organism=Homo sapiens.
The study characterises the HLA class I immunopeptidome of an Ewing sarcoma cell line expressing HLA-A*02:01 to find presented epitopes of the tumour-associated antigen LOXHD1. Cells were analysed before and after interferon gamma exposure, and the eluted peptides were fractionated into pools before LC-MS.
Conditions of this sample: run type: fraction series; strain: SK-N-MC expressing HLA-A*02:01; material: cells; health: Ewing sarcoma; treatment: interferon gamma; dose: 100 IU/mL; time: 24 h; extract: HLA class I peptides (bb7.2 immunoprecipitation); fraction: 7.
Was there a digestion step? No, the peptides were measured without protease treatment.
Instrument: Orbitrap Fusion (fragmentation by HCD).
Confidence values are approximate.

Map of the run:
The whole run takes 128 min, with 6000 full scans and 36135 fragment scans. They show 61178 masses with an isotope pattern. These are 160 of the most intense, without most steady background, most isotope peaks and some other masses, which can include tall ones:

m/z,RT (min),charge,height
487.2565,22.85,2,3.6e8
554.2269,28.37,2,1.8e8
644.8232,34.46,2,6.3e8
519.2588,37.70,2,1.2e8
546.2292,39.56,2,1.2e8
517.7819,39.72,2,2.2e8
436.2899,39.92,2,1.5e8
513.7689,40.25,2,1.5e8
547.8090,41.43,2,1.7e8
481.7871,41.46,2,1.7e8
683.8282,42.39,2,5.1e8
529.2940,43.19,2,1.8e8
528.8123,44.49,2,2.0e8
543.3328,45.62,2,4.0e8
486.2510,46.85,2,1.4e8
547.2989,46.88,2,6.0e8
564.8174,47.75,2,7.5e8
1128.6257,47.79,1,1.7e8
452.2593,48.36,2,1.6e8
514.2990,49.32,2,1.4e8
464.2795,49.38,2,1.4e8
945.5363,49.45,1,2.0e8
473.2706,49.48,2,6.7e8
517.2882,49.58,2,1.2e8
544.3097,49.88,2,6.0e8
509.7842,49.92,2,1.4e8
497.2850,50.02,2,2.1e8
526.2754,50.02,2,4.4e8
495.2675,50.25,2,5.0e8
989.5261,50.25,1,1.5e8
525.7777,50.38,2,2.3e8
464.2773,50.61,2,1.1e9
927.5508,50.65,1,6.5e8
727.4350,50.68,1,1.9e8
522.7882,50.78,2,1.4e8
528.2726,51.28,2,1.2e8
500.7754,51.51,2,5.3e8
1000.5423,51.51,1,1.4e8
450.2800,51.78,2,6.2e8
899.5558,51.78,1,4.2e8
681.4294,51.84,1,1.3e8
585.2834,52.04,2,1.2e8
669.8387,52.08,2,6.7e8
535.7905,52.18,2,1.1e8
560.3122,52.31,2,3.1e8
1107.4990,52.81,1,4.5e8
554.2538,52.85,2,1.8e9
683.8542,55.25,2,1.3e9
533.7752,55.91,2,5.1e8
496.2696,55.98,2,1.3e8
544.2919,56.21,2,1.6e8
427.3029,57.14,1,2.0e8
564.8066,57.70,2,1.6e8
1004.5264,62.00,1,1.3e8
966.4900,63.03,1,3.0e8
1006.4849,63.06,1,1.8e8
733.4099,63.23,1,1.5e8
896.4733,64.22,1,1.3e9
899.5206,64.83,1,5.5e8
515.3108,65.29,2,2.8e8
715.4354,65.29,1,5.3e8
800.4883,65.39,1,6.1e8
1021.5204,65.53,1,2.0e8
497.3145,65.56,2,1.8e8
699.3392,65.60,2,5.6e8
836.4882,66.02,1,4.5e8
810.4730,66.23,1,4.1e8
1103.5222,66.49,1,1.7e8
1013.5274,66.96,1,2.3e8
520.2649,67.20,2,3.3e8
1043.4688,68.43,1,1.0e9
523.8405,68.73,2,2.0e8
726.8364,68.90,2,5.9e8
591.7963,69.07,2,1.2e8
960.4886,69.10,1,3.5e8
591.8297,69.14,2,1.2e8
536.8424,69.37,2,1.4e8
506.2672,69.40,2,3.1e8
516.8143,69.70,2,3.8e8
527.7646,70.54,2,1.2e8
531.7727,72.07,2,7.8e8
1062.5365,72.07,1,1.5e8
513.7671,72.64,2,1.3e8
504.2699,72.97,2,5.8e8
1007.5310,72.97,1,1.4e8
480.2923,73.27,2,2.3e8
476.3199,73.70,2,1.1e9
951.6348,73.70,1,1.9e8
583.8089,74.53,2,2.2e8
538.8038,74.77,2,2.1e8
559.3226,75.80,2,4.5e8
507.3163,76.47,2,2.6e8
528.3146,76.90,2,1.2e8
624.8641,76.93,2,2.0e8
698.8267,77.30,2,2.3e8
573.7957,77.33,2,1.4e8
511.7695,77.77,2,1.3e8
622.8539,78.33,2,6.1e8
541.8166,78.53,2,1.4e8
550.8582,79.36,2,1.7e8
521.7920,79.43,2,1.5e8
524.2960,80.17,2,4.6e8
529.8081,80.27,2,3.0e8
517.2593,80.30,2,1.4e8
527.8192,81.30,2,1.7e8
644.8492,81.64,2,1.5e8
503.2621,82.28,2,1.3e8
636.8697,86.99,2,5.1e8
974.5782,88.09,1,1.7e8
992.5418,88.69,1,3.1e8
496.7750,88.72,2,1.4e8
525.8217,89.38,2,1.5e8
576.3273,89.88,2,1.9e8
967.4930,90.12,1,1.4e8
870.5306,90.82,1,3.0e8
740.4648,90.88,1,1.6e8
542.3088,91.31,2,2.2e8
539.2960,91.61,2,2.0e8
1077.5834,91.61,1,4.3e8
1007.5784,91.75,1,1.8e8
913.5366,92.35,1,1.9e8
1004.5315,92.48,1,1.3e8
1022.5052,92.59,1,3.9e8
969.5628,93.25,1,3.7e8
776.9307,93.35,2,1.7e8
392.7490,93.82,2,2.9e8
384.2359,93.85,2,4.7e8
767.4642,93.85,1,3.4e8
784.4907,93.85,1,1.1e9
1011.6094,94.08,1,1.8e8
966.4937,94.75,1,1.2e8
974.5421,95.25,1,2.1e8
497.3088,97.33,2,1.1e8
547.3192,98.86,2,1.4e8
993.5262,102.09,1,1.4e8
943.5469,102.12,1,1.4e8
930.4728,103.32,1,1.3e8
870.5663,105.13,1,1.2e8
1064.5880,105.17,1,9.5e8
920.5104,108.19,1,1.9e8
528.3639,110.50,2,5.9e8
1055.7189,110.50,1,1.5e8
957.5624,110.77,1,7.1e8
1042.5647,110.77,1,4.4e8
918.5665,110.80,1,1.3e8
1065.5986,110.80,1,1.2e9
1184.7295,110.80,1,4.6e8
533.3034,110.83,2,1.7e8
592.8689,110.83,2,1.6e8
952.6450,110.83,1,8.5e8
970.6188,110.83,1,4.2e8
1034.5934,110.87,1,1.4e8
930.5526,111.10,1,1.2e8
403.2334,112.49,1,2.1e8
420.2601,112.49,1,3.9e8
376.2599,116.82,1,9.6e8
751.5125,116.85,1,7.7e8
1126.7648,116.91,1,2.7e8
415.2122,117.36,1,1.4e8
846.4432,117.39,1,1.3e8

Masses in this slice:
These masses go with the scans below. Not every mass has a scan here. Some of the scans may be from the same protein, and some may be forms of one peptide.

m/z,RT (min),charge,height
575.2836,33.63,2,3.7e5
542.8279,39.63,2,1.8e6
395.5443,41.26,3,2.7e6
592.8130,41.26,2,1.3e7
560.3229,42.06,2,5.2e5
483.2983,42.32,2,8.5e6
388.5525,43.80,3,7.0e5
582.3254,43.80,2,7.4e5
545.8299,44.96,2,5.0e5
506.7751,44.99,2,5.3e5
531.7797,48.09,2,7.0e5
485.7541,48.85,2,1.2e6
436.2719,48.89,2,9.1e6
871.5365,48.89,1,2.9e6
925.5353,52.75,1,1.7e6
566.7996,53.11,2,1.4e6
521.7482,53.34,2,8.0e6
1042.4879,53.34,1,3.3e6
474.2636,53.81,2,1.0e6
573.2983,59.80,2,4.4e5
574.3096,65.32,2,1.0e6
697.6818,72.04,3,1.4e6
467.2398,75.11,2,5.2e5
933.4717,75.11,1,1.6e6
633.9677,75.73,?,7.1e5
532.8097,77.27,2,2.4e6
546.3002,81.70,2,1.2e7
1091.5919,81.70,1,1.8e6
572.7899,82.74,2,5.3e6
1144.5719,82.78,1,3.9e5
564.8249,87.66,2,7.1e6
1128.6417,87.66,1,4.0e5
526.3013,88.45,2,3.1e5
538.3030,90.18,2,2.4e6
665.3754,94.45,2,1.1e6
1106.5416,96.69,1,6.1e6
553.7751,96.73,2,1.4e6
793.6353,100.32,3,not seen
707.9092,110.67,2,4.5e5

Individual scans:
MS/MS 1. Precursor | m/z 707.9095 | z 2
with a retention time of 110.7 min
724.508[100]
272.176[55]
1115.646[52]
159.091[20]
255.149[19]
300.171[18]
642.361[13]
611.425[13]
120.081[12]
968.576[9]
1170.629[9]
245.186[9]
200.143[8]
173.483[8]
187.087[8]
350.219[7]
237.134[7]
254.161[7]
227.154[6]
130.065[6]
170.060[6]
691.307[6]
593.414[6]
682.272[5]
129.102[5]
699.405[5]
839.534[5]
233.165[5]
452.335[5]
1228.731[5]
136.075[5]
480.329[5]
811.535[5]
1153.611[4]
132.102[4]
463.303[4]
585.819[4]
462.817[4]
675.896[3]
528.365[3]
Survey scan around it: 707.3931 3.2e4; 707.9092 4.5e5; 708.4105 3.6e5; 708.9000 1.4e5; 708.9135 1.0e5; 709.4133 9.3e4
Explained peaks: 132.102 y1 | 245.186 y2 | 724.508 y6 | 839.534 y7 | 968.576 y8 | 1115.646 y9 | 1228.731 y10 | 300.171 b2 | 691.307 b5 | 1170.629 b9 | 585.819 b9^2 | 642.361 b10^2 | 1153.611 b9-NH3 | 272.176 a2 | 254.161 internal PR | 480.329 internal PRLI | 593.414 internal PRLIL | 120.081 imm. F | 159.091 imm. W
Candidates:
- WIFEDPRLILI, 99%
Source protein: Integrator complex subunit 15 (INTS15, Q96N11)

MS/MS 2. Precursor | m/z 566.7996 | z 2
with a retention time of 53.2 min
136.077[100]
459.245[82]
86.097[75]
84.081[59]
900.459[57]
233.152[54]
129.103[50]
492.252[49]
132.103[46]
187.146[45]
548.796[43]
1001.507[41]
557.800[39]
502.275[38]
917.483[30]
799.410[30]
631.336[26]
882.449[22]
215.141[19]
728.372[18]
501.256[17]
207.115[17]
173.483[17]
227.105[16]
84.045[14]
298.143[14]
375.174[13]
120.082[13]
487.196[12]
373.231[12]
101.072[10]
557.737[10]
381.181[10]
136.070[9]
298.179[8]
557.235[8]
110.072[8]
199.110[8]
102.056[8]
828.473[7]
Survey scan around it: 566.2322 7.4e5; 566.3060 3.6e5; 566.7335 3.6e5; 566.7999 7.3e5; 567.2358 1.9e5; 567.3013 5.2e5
Explained peaks: 132.103 y1 | 233.152 y2 | 631.336 y6 | 373.231 b3 | 502.275 b4 | 728.372 b6 | 799.410 b7 | 900.459 b8 | 1001.507 b9 | 501.256 b9^2 | 215.141 y2-H2O | 882.449 b8-H2O | 492.252 b9-H2O^2 | 557.800 precursor-H2O^2 | 199.110 internal EP-CO | 227.105 internal EP | 298.143 internal PEA | 84.045 imm. E-H2O | 84.081 imm. K-NH3 | 86.097 imm. L/I | 102.056 imm. E
Candidates:
- KLMEPEATTL, 99%
Source protein: Nck-associated protein 5 (NCKAP5, O14513)

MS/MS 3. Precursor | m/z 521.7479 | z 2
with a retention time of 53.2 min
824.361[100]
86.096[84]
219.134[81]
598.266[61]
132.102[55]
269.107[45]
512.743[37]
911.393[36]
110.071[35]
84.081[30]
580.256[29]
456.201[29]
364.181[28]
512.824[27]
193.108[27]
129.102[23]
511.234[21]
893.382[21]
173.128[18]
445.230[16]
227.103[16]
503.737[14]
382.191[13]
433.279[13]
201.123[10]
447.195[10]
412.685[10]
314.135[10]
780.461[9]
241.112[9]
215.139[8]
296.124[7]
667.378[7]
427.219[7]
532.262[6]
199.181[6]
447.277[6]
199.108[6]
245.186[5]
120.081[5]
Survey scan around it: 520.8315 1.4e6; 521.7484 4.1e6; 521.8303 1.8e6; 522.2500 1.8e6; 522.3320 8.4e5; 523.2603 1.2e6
Explained peaks: 132.102 y1 | 219.134 y2 | 445.230 y4 | 532.262 y5 | 269.107 b2 | 382.191 b3 | 511.234 b4 | 598.266 b5 | 824.361 b7 | 412.685 b7^2 | 911.393 b8 | 456.201 b8^2 | 201.123 y2-H2O | 427.219 y4-H2O | 364.181 b3-H2O | 580.256 b5-H2O | 893.382 b8-H2O | 447.195 b8-H2O^2 | 241.112 a2 | 512.743 precursor-H2O^2 | 199.108 internal PE-CO | 227.103 internal PE | 296.124 internal ESP-H2O | 314.135 internal ESP | 86.096 imm. L/I | 110.071 imm. H
Candidates:
- HMLESPESL, 99%
Source protein: Polyadenylate-binding protein 1 (PABPC1, P11940) (or a close relative)

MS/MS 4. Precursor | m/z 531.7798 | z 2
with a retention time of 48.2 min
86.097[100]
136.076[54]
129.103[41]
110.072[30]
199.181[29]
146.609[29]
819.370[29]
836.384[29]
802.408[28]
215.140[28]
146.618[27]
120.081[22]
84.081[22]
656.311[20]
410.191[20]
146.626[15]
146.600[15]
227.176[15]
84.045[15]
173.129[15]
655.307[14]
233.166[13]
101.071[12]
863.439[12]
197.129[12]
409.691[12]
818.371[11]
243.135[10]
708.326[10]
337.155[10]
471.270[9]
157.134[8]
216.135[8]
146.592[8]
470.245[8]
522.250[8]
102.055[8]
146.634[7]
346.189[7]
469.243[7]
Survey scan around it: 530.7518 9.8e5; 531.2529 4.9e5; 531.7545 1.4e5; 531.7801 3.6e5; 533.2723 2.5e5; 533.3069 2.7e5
Explained peaks: 337.155 y3 | 708.326 y6 | 836.384 y7 | 227.176 b2 | 471.270 b8^2 | 818.371 y7-H2O | 409.691 y7-H2O^2 | 199.181 a2 | 84.045 imm. E-H2O | 84.081 imm. K-NH3 | 86.097 imm. L/I | 101.071 imm. Q | 102.055 imm. E
Candidates:
- LLQEEISKC, 99%
Source protein: Caspase-8 (CASP8, Q14790)

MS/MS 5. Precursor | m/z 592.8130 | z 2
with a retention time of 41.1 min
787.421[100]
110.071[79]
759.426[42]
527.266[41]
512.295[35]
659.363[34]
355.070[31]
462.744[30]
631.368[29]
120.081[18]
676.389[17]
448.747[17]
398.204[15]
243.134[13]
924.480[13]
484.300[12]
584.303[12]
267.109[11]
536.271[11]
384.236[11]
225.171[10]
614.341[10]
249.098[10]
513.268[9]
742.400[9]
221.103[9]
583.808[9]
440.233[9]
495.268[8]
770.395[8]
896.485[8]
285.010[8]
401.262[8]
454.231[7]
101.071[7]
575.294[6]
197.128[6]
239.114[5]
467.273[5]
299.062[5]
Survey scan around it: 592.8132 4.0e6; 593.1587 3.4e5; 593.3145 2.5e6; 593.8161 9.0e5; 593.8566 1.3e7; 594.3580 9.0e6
Explained peaks: 398.204 y3 | 384.236 b3 | 512.295 b4 | 659.363 b5 | 787.421 b6 | 924.480 b7 | 462.744 b7^2 | 527.266 b8^2 | 243.134 y2-H2O | 495.268 b4-NH3 | 770.395 b6-NH3 | 454.231 b7-NH3^2 | 484.300 a4 | 631.368 a5 | 759.426 a6 | 896.485 a7 | 583.808 precursor-H2O^2 | 584.303 precursor-NH3^2 | 239.114 internal HE-CO | 249.098 internal HE-H2O | 267.109 internal HE | 101.071 imm. Q | 110.071 imm. H | 120.081 imm. F
Candidates:
- RLNQFQHEL, 99%
Source protein: TANK-binding kinase 1-binding protein 1 (TBKBP1, A7MCY6)

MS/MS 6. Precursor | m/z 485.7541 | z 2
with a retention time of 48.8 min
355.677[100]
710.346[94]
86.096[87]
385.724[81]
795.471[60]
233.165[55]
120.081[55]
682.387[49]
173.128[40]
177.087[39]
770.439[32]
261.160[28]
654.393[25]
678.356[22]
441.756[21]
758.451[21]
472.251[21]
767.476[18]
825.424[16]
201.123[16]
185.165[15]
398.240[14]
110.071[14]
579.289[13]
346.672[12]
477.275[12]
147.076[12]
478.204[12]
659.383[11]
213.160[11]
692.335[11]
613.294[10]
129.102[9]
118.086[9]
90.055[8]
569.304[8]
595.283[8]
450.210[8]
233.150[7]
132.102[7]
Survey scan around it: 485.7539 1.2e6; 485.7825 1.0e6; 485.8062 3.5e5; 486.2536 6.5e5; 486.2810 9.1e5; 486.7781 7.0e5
Explained peaks: 132.102 y1 | 233.150 y2 | 613.294 y6 | 710.346 y7 | 355.677 y7^2 | 261.160 b2 | 595.283 y6-H2O | 692.335 y7-H2O | 346.672 y7-H2O^2 | 233.165 a2 | 478.204 internal PGEGH | 86.096 imm. L/I | 110.071 imm. H | 120.081 imm. F
Candidates:
- FIPGEGHTL, 85%
- anything else, 15%
Source protein: Small ribosomal subunit protein uS12m (MRPS12, O15235)

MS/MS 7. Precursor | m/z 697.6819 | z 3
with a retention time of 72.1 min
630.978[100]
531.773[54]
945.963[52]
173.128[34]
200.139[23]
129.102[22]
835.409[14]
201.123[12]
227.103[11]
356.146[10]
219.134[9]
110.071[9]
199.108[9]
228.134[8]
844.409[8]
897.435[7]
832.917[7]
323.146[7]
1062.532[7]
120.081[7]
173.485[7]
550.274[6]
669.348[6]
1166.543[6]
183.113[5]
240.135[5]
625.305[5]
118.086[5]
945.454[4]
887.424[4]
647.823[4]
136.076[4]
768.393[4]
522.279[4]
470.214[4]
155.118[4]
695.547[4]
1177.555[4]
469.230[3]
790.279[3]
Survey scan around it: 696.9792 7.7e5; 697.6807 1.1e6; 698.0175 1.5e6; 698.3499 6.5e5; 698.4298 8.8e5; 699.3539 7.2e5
Explained peaks: none
Candidates: unassigned

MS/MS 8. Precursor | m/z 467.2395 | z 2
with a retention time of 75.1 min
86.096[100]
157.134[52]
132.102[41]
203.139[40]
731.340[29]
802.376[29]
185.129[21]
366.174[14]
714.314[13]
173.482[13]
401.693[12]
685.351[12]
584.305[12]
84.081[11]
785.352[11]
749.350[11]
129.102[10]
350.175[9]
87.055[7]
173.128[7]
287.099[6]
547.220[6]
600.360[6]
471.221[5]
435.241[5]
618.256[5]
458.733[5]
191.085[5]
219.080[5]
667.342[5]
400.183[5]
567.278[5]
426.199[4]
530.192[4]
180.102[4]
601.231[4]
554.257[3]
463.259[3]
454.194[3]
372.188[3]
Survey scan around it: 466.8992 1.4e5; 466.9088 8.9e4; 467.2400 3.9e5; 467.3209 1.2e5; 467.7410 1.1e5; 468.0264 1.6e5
Explained peaks: 132.102 y1 | 203.139 y2 | 350.175 y3 | 463.259 y4 | 749.350 y7 | 185.129 b2 | 471.221 b5 | 584.305 b6 | 731.340 b7 | 802.376 b8 | 685.351 y7-CH4SO | 454.194 b5-NH3 | 567.278 b6-NH3 | 667.342 b7-CH4SO | 714.314 b7-NH3 | 785.352 b8-NH3 | 157.134 a2 | 435.241 precursor-CH4SO^2 | 191.085 internal M[Oxidation]A-CO | 219.080 internal M[Oxidation]A | 287.099 internal GDN | 400.183 internal LGDN | 86.096 imm. L/I | 87.055 imm. N
Candidates:
- ALGDNLM[Oxidation]AL, 99%
Source protein: CCR4-NOT transcription complex subunit 10 (CNOT10, Q9H9A5)

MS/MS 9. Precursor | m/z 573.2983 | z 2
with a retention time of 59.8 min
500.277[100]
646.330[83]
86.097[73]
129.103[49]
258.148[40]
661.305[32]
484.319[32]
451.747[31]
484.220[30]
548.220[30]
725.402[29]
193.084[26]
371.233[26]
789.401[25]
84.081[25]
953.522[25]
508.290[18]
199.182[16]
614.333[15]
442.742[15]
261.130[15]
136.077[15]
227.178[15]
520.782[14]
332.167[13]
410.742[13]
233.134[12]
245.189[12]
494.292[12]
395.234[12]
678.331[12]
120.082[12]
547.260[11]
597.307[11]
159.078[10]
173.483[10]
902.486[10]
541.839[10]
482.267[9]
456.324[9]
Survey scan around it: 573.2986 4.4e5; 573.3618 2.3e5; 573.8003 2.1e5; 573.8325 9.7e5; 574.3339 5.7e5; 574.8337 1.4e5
Explained peaks: none
Candidates: unassigned

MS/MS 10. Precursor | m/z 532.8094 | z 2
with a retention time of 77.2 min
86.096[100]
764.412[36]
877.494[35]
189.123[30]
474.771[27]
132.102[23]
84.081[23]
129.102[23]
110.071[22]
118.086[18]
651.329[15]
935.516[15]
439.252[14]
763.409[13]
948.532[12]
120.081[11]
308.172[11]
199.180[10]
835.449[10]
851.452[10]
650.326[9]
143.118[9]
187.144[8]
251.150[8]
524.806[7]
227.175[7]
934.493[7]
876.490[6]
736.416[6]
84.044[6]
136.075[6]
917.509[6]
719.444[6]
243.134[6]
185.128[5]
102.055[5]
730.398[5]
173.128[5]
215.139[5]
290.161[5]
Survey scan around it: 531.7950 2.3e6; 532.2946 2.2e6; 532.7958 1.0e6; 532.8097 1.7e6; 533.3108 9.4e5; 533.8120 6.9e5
Explained peaks: 118.086 y1 | 189.123 y2 | 308.172 b3 | 650.326 b7 | 763.409 b8 | 876.490 b9 | 290.161 b3-H2O | 143.118 a2 | 86.096 imm. L/I | 110.071 imm. H
Candidates:
- GLHVGDAILAV, 99%
Source protein: Golgi-associated PDZ and coiled-coil motif-containing protein (GOPC, Q9HD26)

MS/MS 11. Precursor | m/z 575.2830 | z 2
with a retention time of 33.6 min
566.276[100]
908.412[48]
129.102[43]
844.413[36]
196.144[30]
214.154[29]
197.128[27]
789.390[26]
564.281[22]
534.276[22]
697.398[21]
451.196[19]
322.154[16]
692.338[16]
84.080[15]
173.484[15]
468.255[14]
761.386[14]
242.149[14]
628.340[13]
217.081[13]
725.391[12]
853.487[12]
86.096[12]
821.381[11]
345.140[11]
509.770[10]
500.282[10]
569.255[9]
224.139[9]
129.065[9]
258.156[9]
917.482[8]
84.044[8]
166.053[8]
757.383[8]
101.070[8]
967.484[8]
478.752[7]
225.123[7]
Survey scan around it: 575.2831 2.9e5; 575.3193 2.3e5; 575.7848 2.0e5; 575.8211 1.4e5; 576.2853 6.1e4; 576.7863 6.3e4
Explained peaks: 166.053 y1 | 322.154 y2 | 451.196 y3 | 564.281 y4 | 692.338 y5 | 821.381 y6 | 908.412 y7 | 242.149 b2 | 258.156 y2-CH4SO | 500.282 y4-CH4SO | 628.340 y5-CH4SO | 757.383 y6-CH4SO | 844.413 y7-CH4SO | 224.139 b2-H2O | 225.123 b2-NH3 | 569.255 b5-NH3 | 967.484 b8-NH3 | 101.070 a1 | 214.154 a2 | 566.276 precursor-H2O^2 | 217.081 internal SE | 345.140 internal SEQ | 84.044 imm. E-H2O | 86.096 imm. L/I
Candidates:
- QLSEQLERM[Oxidation], 99%
Source protein: Golgin-45 (BLZF1, Q9H2G9)

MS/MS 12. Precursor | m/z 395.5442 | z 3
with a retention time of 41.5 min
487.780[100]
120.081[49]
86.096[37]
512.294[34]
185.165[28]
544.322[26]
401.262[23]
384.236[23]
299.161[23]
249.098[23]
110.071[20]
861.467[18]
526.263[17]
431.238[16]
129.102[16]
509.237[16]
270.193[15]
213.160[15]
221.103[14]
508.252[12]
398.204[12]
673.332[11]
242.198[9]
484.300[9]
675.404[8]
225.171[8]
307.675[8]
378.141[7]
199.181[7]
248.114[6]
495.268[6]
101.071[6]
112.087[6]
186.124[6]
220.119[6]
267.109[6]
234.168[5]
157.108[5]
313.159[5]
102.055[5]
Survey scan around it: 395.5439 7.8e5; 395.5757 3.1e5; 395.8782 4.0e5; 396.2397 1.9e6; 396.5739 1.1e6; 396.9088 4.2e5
The same neutral mass as scan 5, in a different charge state and at about the same time. The peaks in common include that scan's b3, b4 and y3.
Explained peaks: 398.204 y3 | 526.263 y4 | 673.332 y5 | 270.193 b2 | 384.236 b3 | 512.294 b4 | 508.252 y4-H2O | 509.237 y4-NH3 | 495.268 b4-NH3 | 242.198 a2 | 484.300 a4 | 86.096 imm. L/I | 101.071 imm. Q | 102.055 imm. E | 110.071 imm. H | 112.087 imm. R-NH3 | 120.081 imm. F
Candidates:
- RLNQFQHEL, 99%
Source protein: TANK-binding kinase 1-binding protein 1 (TBKBP1, A7MCY6)

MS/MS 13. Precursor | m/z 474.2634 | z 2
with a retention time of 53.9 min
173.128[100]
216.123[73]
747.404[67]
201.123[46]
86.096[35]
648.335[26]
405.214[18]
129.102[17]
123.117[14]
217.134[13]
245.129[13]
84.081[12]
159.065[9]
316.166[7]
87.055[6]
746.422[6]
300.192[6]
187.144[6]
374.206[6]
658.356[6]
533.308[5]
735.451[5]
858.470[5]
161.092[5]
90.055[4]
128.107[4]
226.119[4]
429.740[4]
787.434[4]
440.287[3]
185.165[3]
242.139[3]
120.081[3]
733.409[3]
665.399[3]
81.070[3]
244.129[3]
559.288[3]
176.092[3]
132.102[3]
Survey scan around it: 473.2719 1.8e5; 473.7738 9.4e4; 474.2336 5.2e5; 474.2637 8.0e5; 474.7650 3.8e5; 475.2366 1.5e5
Explained peaks: 90.055 y1 | 161.092 y2 | 405.214 y4 | 533.308 y5 | 648.335 y6 | 747.404 y7 | 374.206 y7^2 | 201.123 b2 | 300.192 b3 | 787.434 b7 | 858.470 b8 | 429.740 b8^2 | 173.128 a2 | 217.134 internal PF-CO | 244.129 internal DK | 245.129 internal PF | 316.166 internal PFA | 84.081 imm. K-NH3 | 86.096 imm. L/I | 120.081 imm. F
Candidates:
- SLVDKPFAA, 99%
Source protein: Four and a half LIM domains protein 2 (FHL2, Q14192)

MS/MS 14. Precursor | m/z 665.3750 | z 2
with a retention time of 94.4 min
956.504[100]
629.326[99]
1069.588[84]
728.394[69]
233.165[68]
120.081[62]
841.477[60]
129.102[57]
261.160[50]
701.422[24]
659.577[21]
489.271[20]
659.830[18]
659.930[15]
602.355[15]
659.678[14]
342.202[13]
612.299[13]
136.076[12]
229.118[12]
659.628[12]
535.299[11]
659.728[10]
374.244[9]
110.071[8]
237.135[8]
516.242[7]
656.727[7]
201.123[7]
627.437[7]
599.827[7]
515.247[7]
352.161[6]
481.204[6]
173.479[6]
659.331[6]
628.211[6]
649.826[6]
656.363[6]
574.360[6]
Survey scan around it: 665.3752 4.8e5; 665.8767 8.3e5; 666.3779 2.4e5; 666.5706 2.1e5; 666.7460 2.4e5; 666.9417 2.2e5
Explained peaks: 629.326 y5 | 728.394 y6 | 841.477 y7 | 956.504 y8 | 261.160 b2 | 374.244 b3 | 489.271 b4 | 602.355 b5 | 701.422 b6 | 599.827 b10^2 | 515.247 y4-NH3 | 612.299 y5-NH3 | 233.165 a2 | 574.360 a5 | 656.363 precursor-H2O^2 | 201.123 internal ID-CO | 229.118 internal ID | 342.202 internal LID | 120.081 imm. F
Candidates:
- FLIDIVPRDEL, 99%
Source protein: Nuclear transcription factor Y subunit gamma (NFYC, Q13952)

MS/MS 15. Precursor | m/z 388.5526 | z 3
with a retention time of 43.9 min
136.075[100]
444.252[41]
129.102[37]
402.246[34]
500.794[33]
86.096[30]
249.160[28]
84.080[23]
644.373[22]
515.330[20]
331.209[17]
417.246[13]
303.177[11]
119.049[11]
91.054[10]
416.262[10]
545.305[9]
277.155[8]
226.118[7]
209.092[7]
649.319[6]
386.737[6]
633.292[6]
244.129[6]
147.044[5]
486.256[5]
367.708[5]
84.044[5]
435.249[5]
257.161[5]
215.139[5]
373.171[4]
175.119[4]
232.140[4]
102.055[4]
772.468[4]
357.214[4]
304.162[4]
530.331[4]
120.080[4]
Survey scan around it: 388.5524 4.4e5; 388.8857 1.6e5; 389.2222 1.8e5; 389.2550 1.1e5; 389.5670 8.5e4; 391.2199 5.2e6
Explained peaks: 331.209 y3 | 402.246 y4 | 515.330 y5 | 644.373 y6 | 772.468 y7 | 386.737 y7^2 | 444.252 y8^2 | 500.794 y9^2 | 277.155 b2 | 649.319 b5 | 257.161 y2-NH3 | 435.249 y8-H2O^2 | 249.160 a2 | 244.129 internal DK | 357.214 internal LDK | 373.171 internal DKE | 486.256 internal LDKE | 84.044 imm. E-H2O | 84.080 imm. K-NH3 | 86.096 imm. L/I | 102.055 imm. E | 136.075 imm. Y
Candidates:
- YLDKELAGRV, 99%
Source protein: Golgi-associated PDZ and coiled-coil motif-containing protein (GOPC, Q9HD26)

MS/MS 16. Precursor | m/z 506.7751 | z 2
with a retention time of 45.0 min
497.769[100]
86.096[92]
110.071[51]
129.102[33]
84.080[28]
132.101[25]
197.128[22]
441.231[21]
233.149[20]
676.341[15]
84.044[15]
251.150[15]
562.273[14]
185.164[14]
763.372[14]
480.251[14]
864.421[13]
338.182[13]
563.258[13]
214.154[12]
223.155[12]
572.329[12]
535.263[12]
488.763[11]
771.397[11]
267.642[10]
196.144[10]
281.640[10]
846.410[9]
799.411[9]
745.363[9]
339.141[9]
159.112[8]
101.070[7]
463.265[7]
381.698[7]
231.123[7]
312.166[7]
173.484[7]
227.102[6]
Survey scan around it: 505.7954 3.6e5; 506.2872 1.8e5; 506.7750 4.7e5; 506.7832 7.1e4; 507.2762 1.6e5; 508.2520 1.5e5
Explained peaks: 132.101 y1 | 233.149 y2 | 771.397 y7 | 441.231 b8^2 | 338.182 b3-H2O | 562.273 b5-H2O | 563.258 b5-NH3 | 281.640 b5-H2O^2 | 676.341 b6-NH3 | 763.372 b7-NH3 | 381.698 b7-H2O^2 | 864.421 b8-NH3 | 101.070 a1 | 214.154 a2 | 497.769 precursor-H2O^2 | 223.155 internal HL-CO | 251.150 internal HL | 339.141 internal NSH | 84.044 imm. Q-NH3 | 86.096 imm. L/I | 110.071 imm. H
Candidates:
- QLNSHLSTL, 90%
Source protein: DCN1-like protein 4 (DCUN1D4, Q92564)

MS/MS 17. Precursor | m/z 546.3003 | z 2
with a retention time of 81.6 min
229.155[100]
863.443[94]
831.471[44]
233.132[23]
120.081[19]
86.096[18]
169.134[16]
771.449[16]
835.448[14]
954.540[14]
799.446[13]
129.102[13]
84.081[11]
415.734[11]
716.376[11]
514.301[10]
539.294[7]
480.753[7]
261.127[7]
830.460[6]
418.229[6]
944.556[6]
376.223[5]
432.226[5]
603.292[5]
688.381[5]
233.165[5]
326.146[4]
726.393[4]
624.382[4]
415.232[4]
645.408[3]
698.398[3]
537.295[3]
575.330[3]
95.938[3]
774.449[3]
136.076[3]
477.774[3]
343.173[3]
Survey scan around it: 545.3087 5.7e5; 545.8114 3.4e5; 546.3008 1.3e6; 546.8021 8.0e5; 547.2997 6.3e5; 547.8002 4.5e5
Explained peaks: 229.155 y2 | 376.223 y3 | 645.408 y5 | 774.449 y6 | 831.471 y7 | 944.556 y8 | 261.127 b2 | 603.292 b5 | 716.376 b6 | 863.443 b7 | 432.226 b7^2 | 480.753 b8^2 | 539.294 b5-CH4SO | 799.446 b7-CH4SO | 233.132 a2 | 688.381 a6 | 835.448 a7 | 514.301 precursor-CH4SO^2 | 537.295 precursor-H2O^2 | 343.173 internal GER | 86.096 imm. L/I | 120.081 imm. F
Candidates:
- M[Oxidation]LGERLFPL, 99%
Source protein: Polyadenylate-binding protein 1 (PABPC1, P11940) (or a close relative)

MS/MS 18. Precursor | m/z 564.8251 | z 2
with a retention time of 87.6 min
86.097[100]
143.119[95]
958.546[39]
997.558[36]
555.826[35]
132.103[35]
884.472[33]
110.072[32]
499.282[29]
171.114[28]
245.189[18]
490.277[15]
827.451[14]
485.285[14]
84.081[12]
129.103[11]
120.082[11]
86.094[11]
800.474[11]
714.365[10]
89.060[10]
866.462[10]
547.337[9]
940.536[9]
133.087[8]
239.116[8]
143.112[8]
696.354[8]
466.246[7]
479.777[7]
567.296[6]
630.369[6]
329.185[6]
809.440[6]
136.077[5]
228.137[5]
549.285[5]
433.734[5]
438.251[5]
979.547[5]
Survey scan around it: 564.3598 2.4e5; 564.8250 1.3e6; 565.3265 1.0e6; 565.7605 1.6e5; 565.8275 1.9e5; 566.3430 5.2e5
Explained peaks: 132.103 y1 | 245.189 y2 | 630.369 y5 | 800.474 y7 | 958.546 y9 | 479.777 y9^2 | 171.114 b2 | 228.137 b3 | 329.185 b4 | 884.472 b9 | 997.558 b10 | 499.282 b10^2 | 940.536 y9-H2O | 866.462 b9-H2O | 433.734 b9-H2O^2 | 979.547 b10-H2O | 490.277 b10-H2O^2 | 143.119 a2 | 555.826 precursor-H2O^2 | 239.116 internal HT | 86.097 imm. L/I | 110.072 imm. H | 120.082 imm. F
Candidates:
- GLGTGLHTFLL, 99%
Source protein: Vacuole membrane protein 1 (VMP1, Q96GC9)

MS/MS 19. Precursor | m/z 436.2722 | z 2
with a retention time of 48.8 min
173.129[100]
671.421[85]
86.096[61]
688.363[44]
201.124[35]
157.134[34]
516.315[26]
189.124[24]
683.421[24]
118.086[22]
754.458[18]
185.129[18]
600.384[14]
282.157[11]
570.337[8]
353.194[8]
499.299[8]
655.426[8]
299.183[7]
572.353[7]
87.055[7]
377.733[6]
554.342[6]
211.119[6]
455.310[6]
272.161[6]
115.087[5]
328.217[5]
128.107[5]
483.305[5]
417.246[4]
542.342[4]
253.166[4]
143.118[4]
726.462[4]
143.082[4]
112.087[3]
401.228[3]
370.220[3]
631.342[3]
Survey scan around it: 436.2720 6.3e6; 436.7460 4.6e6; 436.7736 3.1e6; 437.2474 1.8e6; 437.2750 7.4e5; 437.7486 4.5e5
Explained peaks: 118.086 y1 | 189.124 y2 | 600.384 y6 | 671.421 y7 | 201.124 b2 | 272.161 b3 | 499.299 b5 | 570.337 b6 | 683.421 b7 | 754.458 b8 | 377.733 b8^2 | 173.129 a2 | 542.342 a6 | 655.426 a7 | 726.462 a8 | 115.087 internal AA-CO | 143.082 internal AA | 157.134 internal LA-CO | 185.129 internal LA | 299.183 internal AAR | 370.220 internal AARA | 86.096 imm. L/I | 112.087 imm. R-NH3
Candidates:
- SLAARAIAV, 99%
Source protein: AT-rich interactive domain-containing protein 1A (ARID1A, O14497)

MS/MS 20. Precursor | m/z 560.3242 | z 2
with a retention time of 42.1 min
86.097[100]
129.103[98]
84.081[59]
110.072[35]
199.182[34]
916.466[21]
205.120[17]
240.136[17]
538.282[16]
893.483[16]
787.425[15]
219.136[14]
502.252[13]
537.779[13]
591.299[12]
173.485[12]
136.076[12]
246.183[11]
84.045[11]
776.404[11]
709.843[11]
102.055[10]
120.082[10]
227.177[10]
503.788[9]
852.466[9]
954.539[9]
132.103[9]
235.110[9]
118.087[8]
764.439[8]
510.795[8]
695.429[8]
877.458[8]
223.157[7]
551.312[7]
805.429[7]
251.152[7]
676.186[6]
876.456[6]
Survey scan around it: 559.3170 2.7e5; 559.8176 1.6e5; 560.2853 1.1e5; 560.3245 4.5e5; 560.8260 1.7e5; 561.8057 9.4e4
Explained peaks: 118.087 y1 | 246.183 y2 | 764.439 y6 | 893.483 y7 | 503.788 y8^2 | 227.177 b2 | 876.456 y7-NH3 | 199.182 a2 | 84.045 imm. E-H2O | 84.081 imm. K-NH3 | 86.097 imm. L/I | 102.055 imm. E | 120.082 imm. F
Candidates:
- LLEKDFQKV, 99%
Source protein: Serine hydroxymethyltransferase, cytosolic (SHMT1, P34896)

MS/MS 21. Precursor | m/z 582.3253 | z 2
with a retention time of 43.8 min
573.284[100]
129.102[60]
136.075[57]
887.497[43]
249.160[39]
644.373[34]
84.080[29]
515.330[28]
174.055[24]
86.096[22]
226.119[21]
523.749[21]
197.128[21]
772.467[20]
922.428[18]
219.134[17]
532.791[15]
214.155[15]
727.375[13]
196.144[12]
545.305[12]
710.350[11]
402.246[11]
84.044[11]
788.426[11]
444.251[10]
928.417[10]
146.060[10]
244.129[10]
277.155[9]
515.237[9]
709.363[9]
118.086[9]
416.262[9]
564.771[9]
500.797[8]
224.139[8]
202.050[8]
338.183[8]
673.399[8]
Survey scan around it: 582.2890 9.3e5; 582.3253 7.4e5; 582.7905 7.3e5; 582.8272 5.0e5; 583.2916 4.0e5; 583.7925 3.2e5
Same neutral mass as scan 15, at another charge and at about the same time. The peaks in common include scan 15's b2, y4, y5, y6, y7, y8^2 and y9^2.
Explained peaks: 118.086 y1 | 402.246 y4 | 515.330 y5 | 644.373 y6 | 772.467 y7 | 887.497 y8 | 444.251 y8^2 | 500.797 y9^2 | 277.155 b2 | 249.160 a2 | 84.044 imm. E-H2O | 84.080 imm. K-NH3 | 86.096 imm. L/I | 136.075 imm. Y
Candidates:
- YLDKELAGRV, 99%
Source protein: Golgi-associated PDZ and coiled-coil motif-containing protein (GOPC, Q9HD26)

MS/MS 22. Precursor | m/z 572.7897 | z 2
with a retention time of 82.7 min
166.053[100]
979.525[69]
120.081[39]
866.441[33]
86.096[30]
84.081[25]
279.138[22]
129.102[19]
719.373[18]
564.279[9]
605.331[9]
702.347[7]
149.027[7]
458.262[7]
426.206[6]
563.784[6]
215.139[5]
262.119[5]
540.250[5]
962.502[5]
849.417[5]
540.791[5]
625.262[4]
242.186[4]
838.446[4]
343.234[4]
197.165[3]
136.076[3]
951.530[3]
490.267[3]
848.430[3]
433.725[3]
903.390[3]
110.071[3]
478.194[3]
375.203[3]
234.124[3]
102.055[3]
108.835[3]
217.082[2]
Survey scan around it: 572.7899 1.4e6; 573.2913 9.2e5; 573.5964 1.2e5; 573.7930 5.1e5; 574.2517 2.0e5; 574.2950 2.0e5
Explained peaks: 166.053 y1 | 279.138 y2 | 426.206 y3 | 540.250 y4 | 903.390 y7 | 242.186 b2 | 343.234 b3 | 458.262 b4 | 605.331 b5 | 719.373 b6 | 866.441 b7 | 433.725 b7^2 | 979.525 b8 | 490.267 b8^2 | 102.055 y1-CH4SO | 215.139 y2-CH4SO | 702.347 b6-NH3 | 848.430 b7-H2O | 849.417 b7-NH3 | 962.502 b8-NH3 | 838.446 a7 | 951.530 a8 | 540.791 precursor-CH4SO^2 | 563.784 precursor-H2O^2 | 564.279 precursor-NH3^2 | 217.082 internal TD | 234.124 internal FN-CO | 262.119 internal FN | 375.203 internal NFL | 478.194 internal TDFN | 84.081 imm. K-NH3 | 86.096 imm. L/I | 120.081 imm. F
Candidates:
- KLTDFNFLM[Oxidation], 99%
Source protein: Protein kinase C alpha type (PRKCA, P17252) (or a close relative)

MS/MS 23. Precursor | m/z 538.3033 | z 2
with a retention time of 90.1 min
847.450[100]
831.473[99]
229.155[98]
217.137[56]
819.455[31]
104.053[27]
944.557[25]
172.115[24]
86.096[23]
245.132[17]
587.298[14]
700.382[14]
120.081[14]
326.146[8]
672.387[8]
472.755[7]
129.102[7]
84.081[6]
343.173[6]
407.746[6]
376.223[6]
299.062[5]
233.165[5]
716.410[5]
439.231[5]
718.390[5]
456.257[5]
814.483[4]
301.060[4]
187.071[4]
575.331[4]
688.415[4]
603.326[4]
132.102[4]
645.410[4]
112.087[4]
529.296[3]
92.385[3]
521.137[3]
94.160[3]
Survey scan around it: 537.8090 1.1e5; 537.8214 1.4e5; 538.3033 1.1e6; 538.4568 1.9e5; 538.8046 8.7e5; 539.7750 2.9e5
Against scan 17, this peptide measures about 15.99 Da lighter. The peaks in common include scan 17's y2, y3, y5, y7 and y8. Shifted by that mass, divided by the ion's charge: that scan's b2 to 245.132, b5 to 587.298, b6 to 700.382, b7 to 847.450, b8^2 to 472.755.
Explained peaks: 132.102 y1 | 229.155 y2 | 376.223 y3 | 645.410 y5 | 831.473 y7 | 944.557 y8 | 245.132 b2 | 587.298 b5 | 700.382 b6 | 847.450 b7 | 472.755 b8^2 | 217.137 a2 | 672.387 a6 | 819.455 a7 | 529.296 precursor-H2O^2 | 187.071 internal GE | 343.173 internal GER | 456.257 internal LGER | 86.096 imm. L/I | 104.053 imm. M | 112.087 imm. R-NH3 | 120.081 imm. F
Candidates:
- MLGERLFPL, 99%
Source protein: Polyadenylate-binding protein 1 (PABPC1, P11940) (or a close relative)

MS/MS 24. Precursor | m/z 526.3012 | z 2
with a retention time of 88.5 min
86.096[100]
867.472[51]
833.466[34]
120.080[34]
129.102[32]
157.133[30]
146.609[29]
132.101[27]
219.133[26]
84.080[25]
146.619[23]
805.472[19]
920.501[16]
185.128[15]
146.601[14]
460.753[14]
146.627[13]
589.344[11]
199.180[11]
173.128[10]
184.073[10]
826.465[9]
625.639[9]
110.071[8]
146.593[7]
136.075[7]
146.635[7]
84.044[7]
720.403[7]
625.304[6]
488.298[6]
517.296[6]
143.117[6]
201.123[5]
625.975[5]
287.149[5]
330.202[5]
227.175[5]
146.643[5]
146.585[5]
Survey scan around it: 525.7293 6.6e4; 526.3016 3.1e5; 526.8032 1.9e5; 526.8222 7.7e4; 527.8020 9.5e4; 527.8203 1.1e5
Explained peaks: 132.101 y1 | 219.133 y2 | 720.403 y6 | 867.472 y7 | 185.128 b2 | 488.298 b4 | 589.344 b5 | 833.466 b7 | 920.501 b8 | 460.753 b8^2 | 201.123 y2-H2O | 157.133 a2 | 805.472 a7 | 517.296 precursor-H2O^2 | 86.096 imm. L/I | 120.080 imm. F
Candidates:
- ALFRTPFSL, 99%
Source protein: PR domain zinc finger protein 5 (PRDM5, Q9NQX1)

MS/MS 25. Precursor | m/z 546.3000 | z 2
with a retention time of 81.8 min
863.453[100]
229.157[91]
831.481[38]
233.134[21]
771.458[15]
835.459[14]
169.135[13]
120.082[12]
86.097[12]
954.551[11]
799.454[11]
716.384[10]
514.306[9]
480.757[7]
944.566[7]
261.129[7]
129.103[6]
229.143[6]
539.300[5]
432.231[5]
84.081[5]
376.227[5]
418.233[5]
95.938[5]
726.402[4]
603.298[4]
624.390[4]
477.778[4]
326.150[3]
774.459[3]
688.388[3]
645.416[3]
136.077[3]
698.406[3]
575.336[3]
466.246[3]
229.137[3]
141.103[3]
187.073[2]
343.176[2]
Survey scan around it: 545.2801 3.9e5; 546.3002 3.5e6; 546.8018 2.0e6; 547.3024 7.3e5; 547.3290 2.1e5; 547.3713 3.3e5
The same precursor as scan 17 and at about the same time. The peaks in common include scan 17's b7^2, b8^2, y2, y3, y5, y6, y7 and y8.
Explained peaks: 229.157 y2 | 376.227 y3 | 645.416 y5 | 774.459 y6 | 831.481 y7 | 944.566 y8 | 261.129 b2 | 603.298 b5 | 716.384 b6 | 863.453 b7 | 432.231 b7^2 | 480.757 b8^2 | 539.300 b5-CH4SO | 799.454 b7-CH4SO | 233.134 a2 | 688.388 a6 | 835.459 a7 | 514.306 precursor-CH4SO^2 | 187.073 internal GE | 343.176 internal GER | 86.097 imm. L/I | 120.082 imm. F
Candidates:
- M[Oxidation]LGERLFPL, 99%
Source protein: Polyadenylate-binding protein 1 (PABPC1, P11940) (or a close relative)

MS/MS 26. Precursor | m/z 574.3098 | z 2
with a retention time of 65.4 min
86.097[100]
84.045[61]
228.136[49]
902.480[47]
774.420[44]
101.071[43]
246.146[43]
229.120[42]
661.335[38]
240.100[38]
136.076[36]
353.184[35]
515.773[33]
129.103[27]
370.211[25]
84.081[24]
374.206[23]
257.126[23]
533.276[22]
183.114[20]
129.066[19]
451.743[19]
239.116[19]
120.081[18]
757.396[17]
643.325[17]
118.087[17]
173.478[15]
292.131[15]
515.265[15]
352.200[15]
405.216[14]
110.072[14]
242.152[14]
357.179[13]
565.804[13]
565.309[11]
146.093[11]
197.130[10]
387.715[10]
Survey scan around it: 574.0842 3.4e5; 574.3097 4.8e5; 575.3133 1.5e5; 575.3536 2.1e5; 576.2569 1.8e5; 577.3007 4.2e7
Explained peaks: 118.087 y1 | 246.146 y2 | 374.206 y3 | 257.126 b2 | 370.211 b3 | 533.276 b4 | 661.335 b5 | 774.420 b6 | 902.480 b7 | 228.136 y2-H2O | 229.120 y2-NH3 | 357.179 y3-NH3 | 239.116 b2-H2O | 240.100 b2-NH3 | 352.200 b3-H2O | 353.184 b3-NH3 | 515.265 b4-H2O | 643.325 b5-H2O | 757.396 b6-NH3 | 101.071 a1 | 565.309 precursor-H2O^2 | 565.804 precursor-NH3^2 | 242.152 internal QL | 292.131 internal YQ | 405.216 internal QLY | 84.045 imm. Q-NH3 | 86.097 imm. L/I | 136.076 imm. Y
Candidates:
- QQLYQIQQV, 99%
Source protein: Nuclear transcription factor Y subunit gamma (NFYC, Q13952)

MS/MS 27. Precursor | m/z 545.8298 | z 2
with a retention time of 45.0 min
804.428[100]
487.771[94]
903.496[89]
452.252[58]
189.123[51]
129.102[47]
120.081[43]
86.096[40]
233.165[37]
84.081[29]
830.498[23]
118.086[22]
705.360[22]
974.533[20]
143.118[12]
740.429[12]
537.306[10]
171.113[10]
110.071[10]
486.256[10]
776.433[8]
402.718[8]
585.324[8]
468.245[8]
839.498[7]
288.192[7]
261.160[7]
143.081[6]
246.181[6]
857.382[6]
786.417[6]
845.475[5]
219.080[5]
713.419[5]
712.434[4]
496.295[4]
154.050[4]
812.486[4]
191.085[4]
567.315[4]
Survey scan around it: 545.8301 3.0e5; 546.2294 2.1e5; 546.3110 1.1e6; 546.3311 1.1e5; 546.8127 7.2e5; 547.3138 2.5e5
Explained peaks: 118.086 y1 | 246.181 y2 | 845.475 b7 | 830.498 y7-H2O | 537.306 precursor-NH3^2 | 84.081 imm. K-NH3 | 86.096 imm. L/I | 120.081 imm. F
Candidates:
- EIFKEVVKV, 40%
- FISIAGLTVLG, 25%
- anything else, 35%
Source protein: Cilia- and flagella-associated protein 91 (CFAP91, Q7Z4T9), if the peptide is right
Looks chimeric with: KIM[Oxidation]ATSGVVAV/2 at m/z 546.31, with 189.123 y2 | 288.192 y3 | 705.360 b7 | 804.428 b8 | 903.496 b9 | 974.533 b10

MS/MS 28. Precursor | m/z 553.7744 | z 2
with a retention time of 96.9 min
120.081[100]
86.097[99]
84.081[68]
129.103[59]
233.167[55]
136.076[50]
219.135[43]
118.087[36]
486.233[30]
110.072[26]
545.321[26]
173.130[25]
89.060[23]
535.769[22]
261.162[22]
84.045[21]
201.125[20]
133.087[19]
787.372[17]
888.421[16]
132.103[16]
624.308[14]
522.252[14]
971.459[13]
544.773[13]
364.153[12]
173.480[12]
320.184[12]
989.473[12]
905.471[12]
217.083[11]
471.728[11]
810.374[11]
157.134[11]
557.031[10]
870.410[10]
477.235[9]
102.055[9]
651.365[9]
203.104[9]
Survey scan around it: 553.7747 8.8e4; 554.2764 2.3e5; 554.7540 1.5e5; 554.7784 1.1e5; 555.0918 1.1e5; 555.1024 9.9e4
Explained peaks: 118.087 y1 | 219.135 y2 | 320.184 y3 | 261.162 b2 | 477.235 b4 | 624.308 b5 | 787.372 b6 | 888.421 b7 | 989.473 b8 | 201.125 y2-H2O | 870.410 b7-H2O | 971.459 b8-H2O | 233.167 a2 | 544.773 precursor-H2O^2 | 203.104 internal TT | 217.083 internal TD | 364.153 internal TDF | 86.097 imm. L/I | 120.081 imm. F | 136.076 imm. Y
Candidates:
- FITDFYTTV, 99%
Source protein: GPI inositol-deacylase (PGAP1, Q75T13)

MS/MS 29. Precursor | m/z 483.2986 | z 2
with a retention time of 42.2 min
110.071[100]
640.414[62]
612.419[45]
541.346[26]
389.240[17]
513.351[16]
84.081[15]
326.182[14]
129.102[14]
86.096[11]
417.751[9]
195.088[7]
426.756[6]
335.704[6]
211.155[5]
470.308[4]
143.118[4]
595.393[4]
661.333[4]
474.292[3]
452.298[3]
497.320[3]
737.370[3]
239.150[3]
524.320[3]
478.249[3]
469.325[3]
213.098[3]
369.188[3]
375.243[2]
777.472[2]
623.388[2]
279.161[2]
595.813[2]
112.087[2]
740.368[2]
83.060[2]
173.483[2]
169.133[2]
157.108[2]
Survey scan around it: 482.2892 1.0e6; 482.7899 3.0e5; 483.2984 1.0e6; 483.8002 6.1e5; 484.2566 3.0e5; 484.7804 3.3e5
Explained peaks: 326.182 y3 | 470.308 b4 | 541.346 b5 | 640.414 b6 | 777.472 b7 | 389.240 b7^2 | 417.751 b8^2 | 239.150 b2-NH3 | 452.298 b4-H2O | 524.320 b5-NH3 | 623.388 b6-NH3 | 513.351 a5 | 612.419 a6 | 474.292 precursor-H2O^2 | 195.088 internal HG | 86.096 imm. L/I | 110.071 imm. H | 112.087 imm. R-NH3
Candidates:
- RVLTAVHGI, 99%
Source protein: Mediator of RNA polymerase II transcription subunit 6 (MED6, O75586)

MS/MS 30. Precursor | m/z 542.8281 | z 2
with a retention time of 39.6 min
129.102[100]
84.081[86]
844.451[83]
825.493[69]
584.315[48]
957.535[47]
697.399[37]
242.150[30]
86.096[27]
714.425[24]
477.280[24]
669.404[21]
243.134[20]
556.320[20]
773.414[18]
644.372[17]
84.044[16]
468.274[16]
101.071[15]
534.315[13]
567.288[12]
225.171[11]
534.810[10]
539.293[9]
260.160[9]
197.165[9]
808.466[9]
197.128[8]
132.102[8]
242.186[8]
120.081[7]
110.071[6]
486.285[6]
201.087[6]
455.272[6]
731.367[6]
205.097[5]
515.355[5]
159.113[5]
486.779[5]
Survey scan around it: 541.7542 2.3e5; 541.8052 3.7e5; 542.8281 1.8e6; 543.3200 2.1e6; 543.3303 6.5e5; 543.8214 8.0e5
Explained peaks: 132.102 y1 | 260.160 y2 | 455.272 b4 | 584.315 b5 | 697.399 b6 | 825.493 b7 | 477.280 b8^2 | 242.150 y2-H2O | 243.134 y2-NH3 | 567.288 b5-NH3 | 808.466 b7-NH3 | 468.274 b8-H2O^2 | 556.320 a5 | 669.404 a6 | 534.315 precursor-NH3^2 | 84.044 imm. E-H2O | 84.081 imm. K-NH3 | 86.096 imm. L/I | 101.071 imm. Q
Candidates:
- RLQGELKQL, 95%
Source protein: TANK-binding kinase 1-binding protein 1 (TBKBP1, A7MCY6)
Looks chimeric with: KLAEAERVGL/2 at m/z 543.32, with 242.186 b2 | 644.372 y6 | 773.414 y7 | 844.451 y8 | 957.535 y9

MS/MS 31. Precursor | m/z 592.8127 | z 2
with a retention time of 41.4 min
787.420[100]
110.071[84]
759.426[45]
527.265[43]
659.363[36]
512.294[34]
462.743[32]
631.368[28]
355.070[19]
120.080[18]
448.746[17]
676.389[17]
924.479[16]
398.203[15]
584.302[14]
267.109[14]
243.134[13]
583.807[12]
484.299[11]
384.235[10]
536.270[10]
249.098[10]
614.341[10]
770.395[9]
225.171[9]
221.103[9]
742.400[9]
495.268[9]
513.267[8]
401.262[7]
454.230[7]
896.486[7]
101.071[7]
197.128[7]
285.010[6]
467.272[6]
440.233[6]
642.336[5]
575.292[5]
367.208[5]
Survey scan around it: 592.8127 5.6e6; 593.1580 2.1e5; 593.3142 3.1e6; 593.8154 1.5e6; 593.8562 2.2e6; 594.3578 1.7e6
The same neutral mass as scan 12, in a different charge state and at about the same time. The peaks in common include scan 12's b3, b4 and y3.
Explained peaks: 398.203 y3 | 384.235 b3 | 512.294 b4 | 659.363 b5 | 787.420 b6 | 924.479 b7 | 462.743 b7^2 | 527.265 b8^2 | 243.134 y2-H2O | 367.208 b3-NH3 | 495.268 b4-NH3 | 642.336 b5-NH3 | 770.395 b6-NH3 | 454.230 b7-NH3^2 | 484.299 a4 | 631.368 a5 | 759.426 a6 | 896.486 a7 | 583.807 precursor-H2O^2 | 584.302 precursor-NH3^2 | 249.098 internal HE-H2O | 267.109 internal HE | 101.071 imm. Q | 110.071 imm. H | 120.080 imm. F
Candidates:
- RLNQFQHEL, 99%
Source protein: TANK-binding kinase 1-binding protein 1 (TBKBP1, A7MCY6)

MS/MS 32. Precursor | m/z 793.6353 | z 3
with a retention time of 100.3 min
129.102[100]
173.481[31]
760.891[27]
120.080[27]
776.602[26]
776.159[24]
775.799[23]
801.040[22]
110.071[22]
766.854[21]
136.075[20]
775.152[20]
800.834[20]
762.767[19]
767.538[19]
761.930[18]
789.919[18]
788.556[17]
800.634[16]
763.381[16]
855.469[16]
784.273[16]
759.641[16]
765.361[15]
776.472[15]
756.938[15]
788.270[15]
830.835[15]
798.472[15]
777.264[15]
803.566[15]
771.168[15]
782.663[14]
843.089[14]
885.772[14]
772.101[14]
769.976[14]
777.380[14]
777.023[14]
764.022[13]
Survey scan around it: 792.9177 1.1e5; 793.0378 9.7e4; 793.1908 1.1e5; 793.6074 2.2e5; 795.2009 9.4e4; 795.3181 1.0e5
Explained peaks: none
Candidates: unidentified

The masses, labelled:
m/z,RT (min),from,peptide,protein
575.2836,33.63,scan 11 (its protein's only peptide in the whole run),QLSEQLERM[Oxidation],BLZF1 (rests on one peptide)
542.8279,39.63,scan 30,RLQGELKQL,TBKBP1
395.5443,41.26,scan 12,RLNQFQHEL,TBKBP1
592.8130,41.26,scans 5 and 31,RLNQFQHEL,TBKBP1
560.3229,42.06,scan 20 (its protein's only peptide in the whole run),LLEKDFQKV,SHMT1 (rests on one peptide)
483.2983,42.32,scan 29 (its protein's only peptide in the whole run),RVLTAVHGI,MED6 (rests on one peptide)
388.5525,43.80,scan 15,YLDKELAGRV,GOPC
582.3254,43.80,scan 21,YLDKELAGRV,GOPC
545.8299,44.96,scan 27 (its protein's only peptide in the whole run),EIFKEVVKV (only a guess),"CFAP91, if the peptide is right (rests on one peptide)"
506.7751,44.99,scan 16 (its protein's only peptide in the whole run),QLNSHLSTL,DCUN1D4 (rests on one peptide)
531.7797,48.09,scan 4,LLQEEISKC,CASP8
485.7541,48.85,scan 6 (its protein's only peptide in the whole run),FIPGEGHTL,MRPS12 (rests on one peptide)
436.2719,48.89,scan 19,SLAARAIAV,ARID1A
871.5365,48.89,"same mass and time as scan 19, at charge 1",SLAARAIAV,ARID1A
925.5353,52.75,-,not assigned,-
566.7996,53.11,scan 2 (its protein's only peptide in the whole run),KLMEPEATTL,NCKAP5 (rests on one peptide)
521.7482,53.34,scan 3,HMLESPESL,PABPC1 (or a close relative)
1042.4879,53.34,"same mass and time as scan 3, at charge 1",HMLESPESL,PABPC1 (or a close relative)
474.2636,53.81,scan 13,SLVDKPFAA,FHL2
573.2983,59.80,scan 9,not assigned,-
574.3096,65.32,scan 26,QQLYQIQQV,NFYC
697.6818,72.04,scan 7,not assigned,-
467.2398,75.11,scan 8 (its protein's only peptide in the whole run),ALGDNLM[Oxidation]AL,CNOT10 (rests on one peptide)
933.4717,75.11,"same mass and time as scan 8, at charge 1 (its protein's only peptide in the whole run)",ALGDNLM[Oxidation]AL,CNOT10 (rests on one peptide)
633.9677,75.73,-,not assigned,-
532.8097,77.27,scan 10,GLHVGDAILAV,GOPC
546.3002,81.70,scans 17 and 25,M[Oxidation]LGERLFPL,PABPC1 (or a close relative)
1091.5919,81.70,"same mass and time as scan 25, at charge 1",M[Oxidation]LGERLFPL,PABPC1 (or a close relative)
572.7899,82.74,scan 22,KLTDFNFLM[Oxidation],PRKCA (or a close relative)
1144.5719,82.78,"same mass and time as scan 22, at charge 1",KLTDFNFLM[Oxidation],PRKCA (or a close relative)
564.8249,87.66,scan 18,GLGTGLHTFLL,VMP1
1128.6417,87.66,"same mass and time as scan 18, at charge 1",GLGTGLHTFLL,VMP1
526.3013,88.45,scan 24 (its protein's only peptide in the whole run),ALFRTPFSL,PRDM5 (rests on one peptide)
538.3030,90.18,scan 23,MLGERLFPL,PABPC1 (or a close relative)
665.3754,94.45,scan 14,FLIDIVPRDEL,NFYC
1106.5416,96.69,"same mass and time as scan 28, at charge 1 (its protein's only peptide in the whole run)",FITDFYTTV,PGAP1 (rests on one peptide)
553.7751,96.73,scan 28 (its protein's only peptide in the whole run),FITDFYTTV,PGAP1 (rests on one peptide)
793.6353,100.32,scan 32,not assigned,-
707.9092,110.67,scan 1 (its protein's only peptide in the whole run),WIFEDPRLILI,INTS15 (rests on one peptide)

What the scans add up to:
- Scans 3, 17, 23 and 25: 2 peptides of Polyadenylate-binding protein 1 (PABPC1, P11940). These scans cover residues 561-569 and 595-603 of its 636 residues. Each could also come from a close relative.
- Scans 5, 12, 30 and 31: 2 peptides of TANK-binding kinase 1-binding protein 1 (TBKBP1, A7MCY6). These scans cover residues 109-117 and 256-264 of its 615 residues.
- Scans 10, 15 and 21: 2 peptides of Golgi-associated PDZ and coiled-coil motif-containing protein (GOPC, Q9HD26). These scans cover residues 209-218 and 329-339 of its 462 residues.
- Scans 14 and 26: 2 peptides of Nuclear transcription factor Y subunit gamma (NFYC, Q13952). These scans cover residues 113-123 and 419-427 of its 458 residues.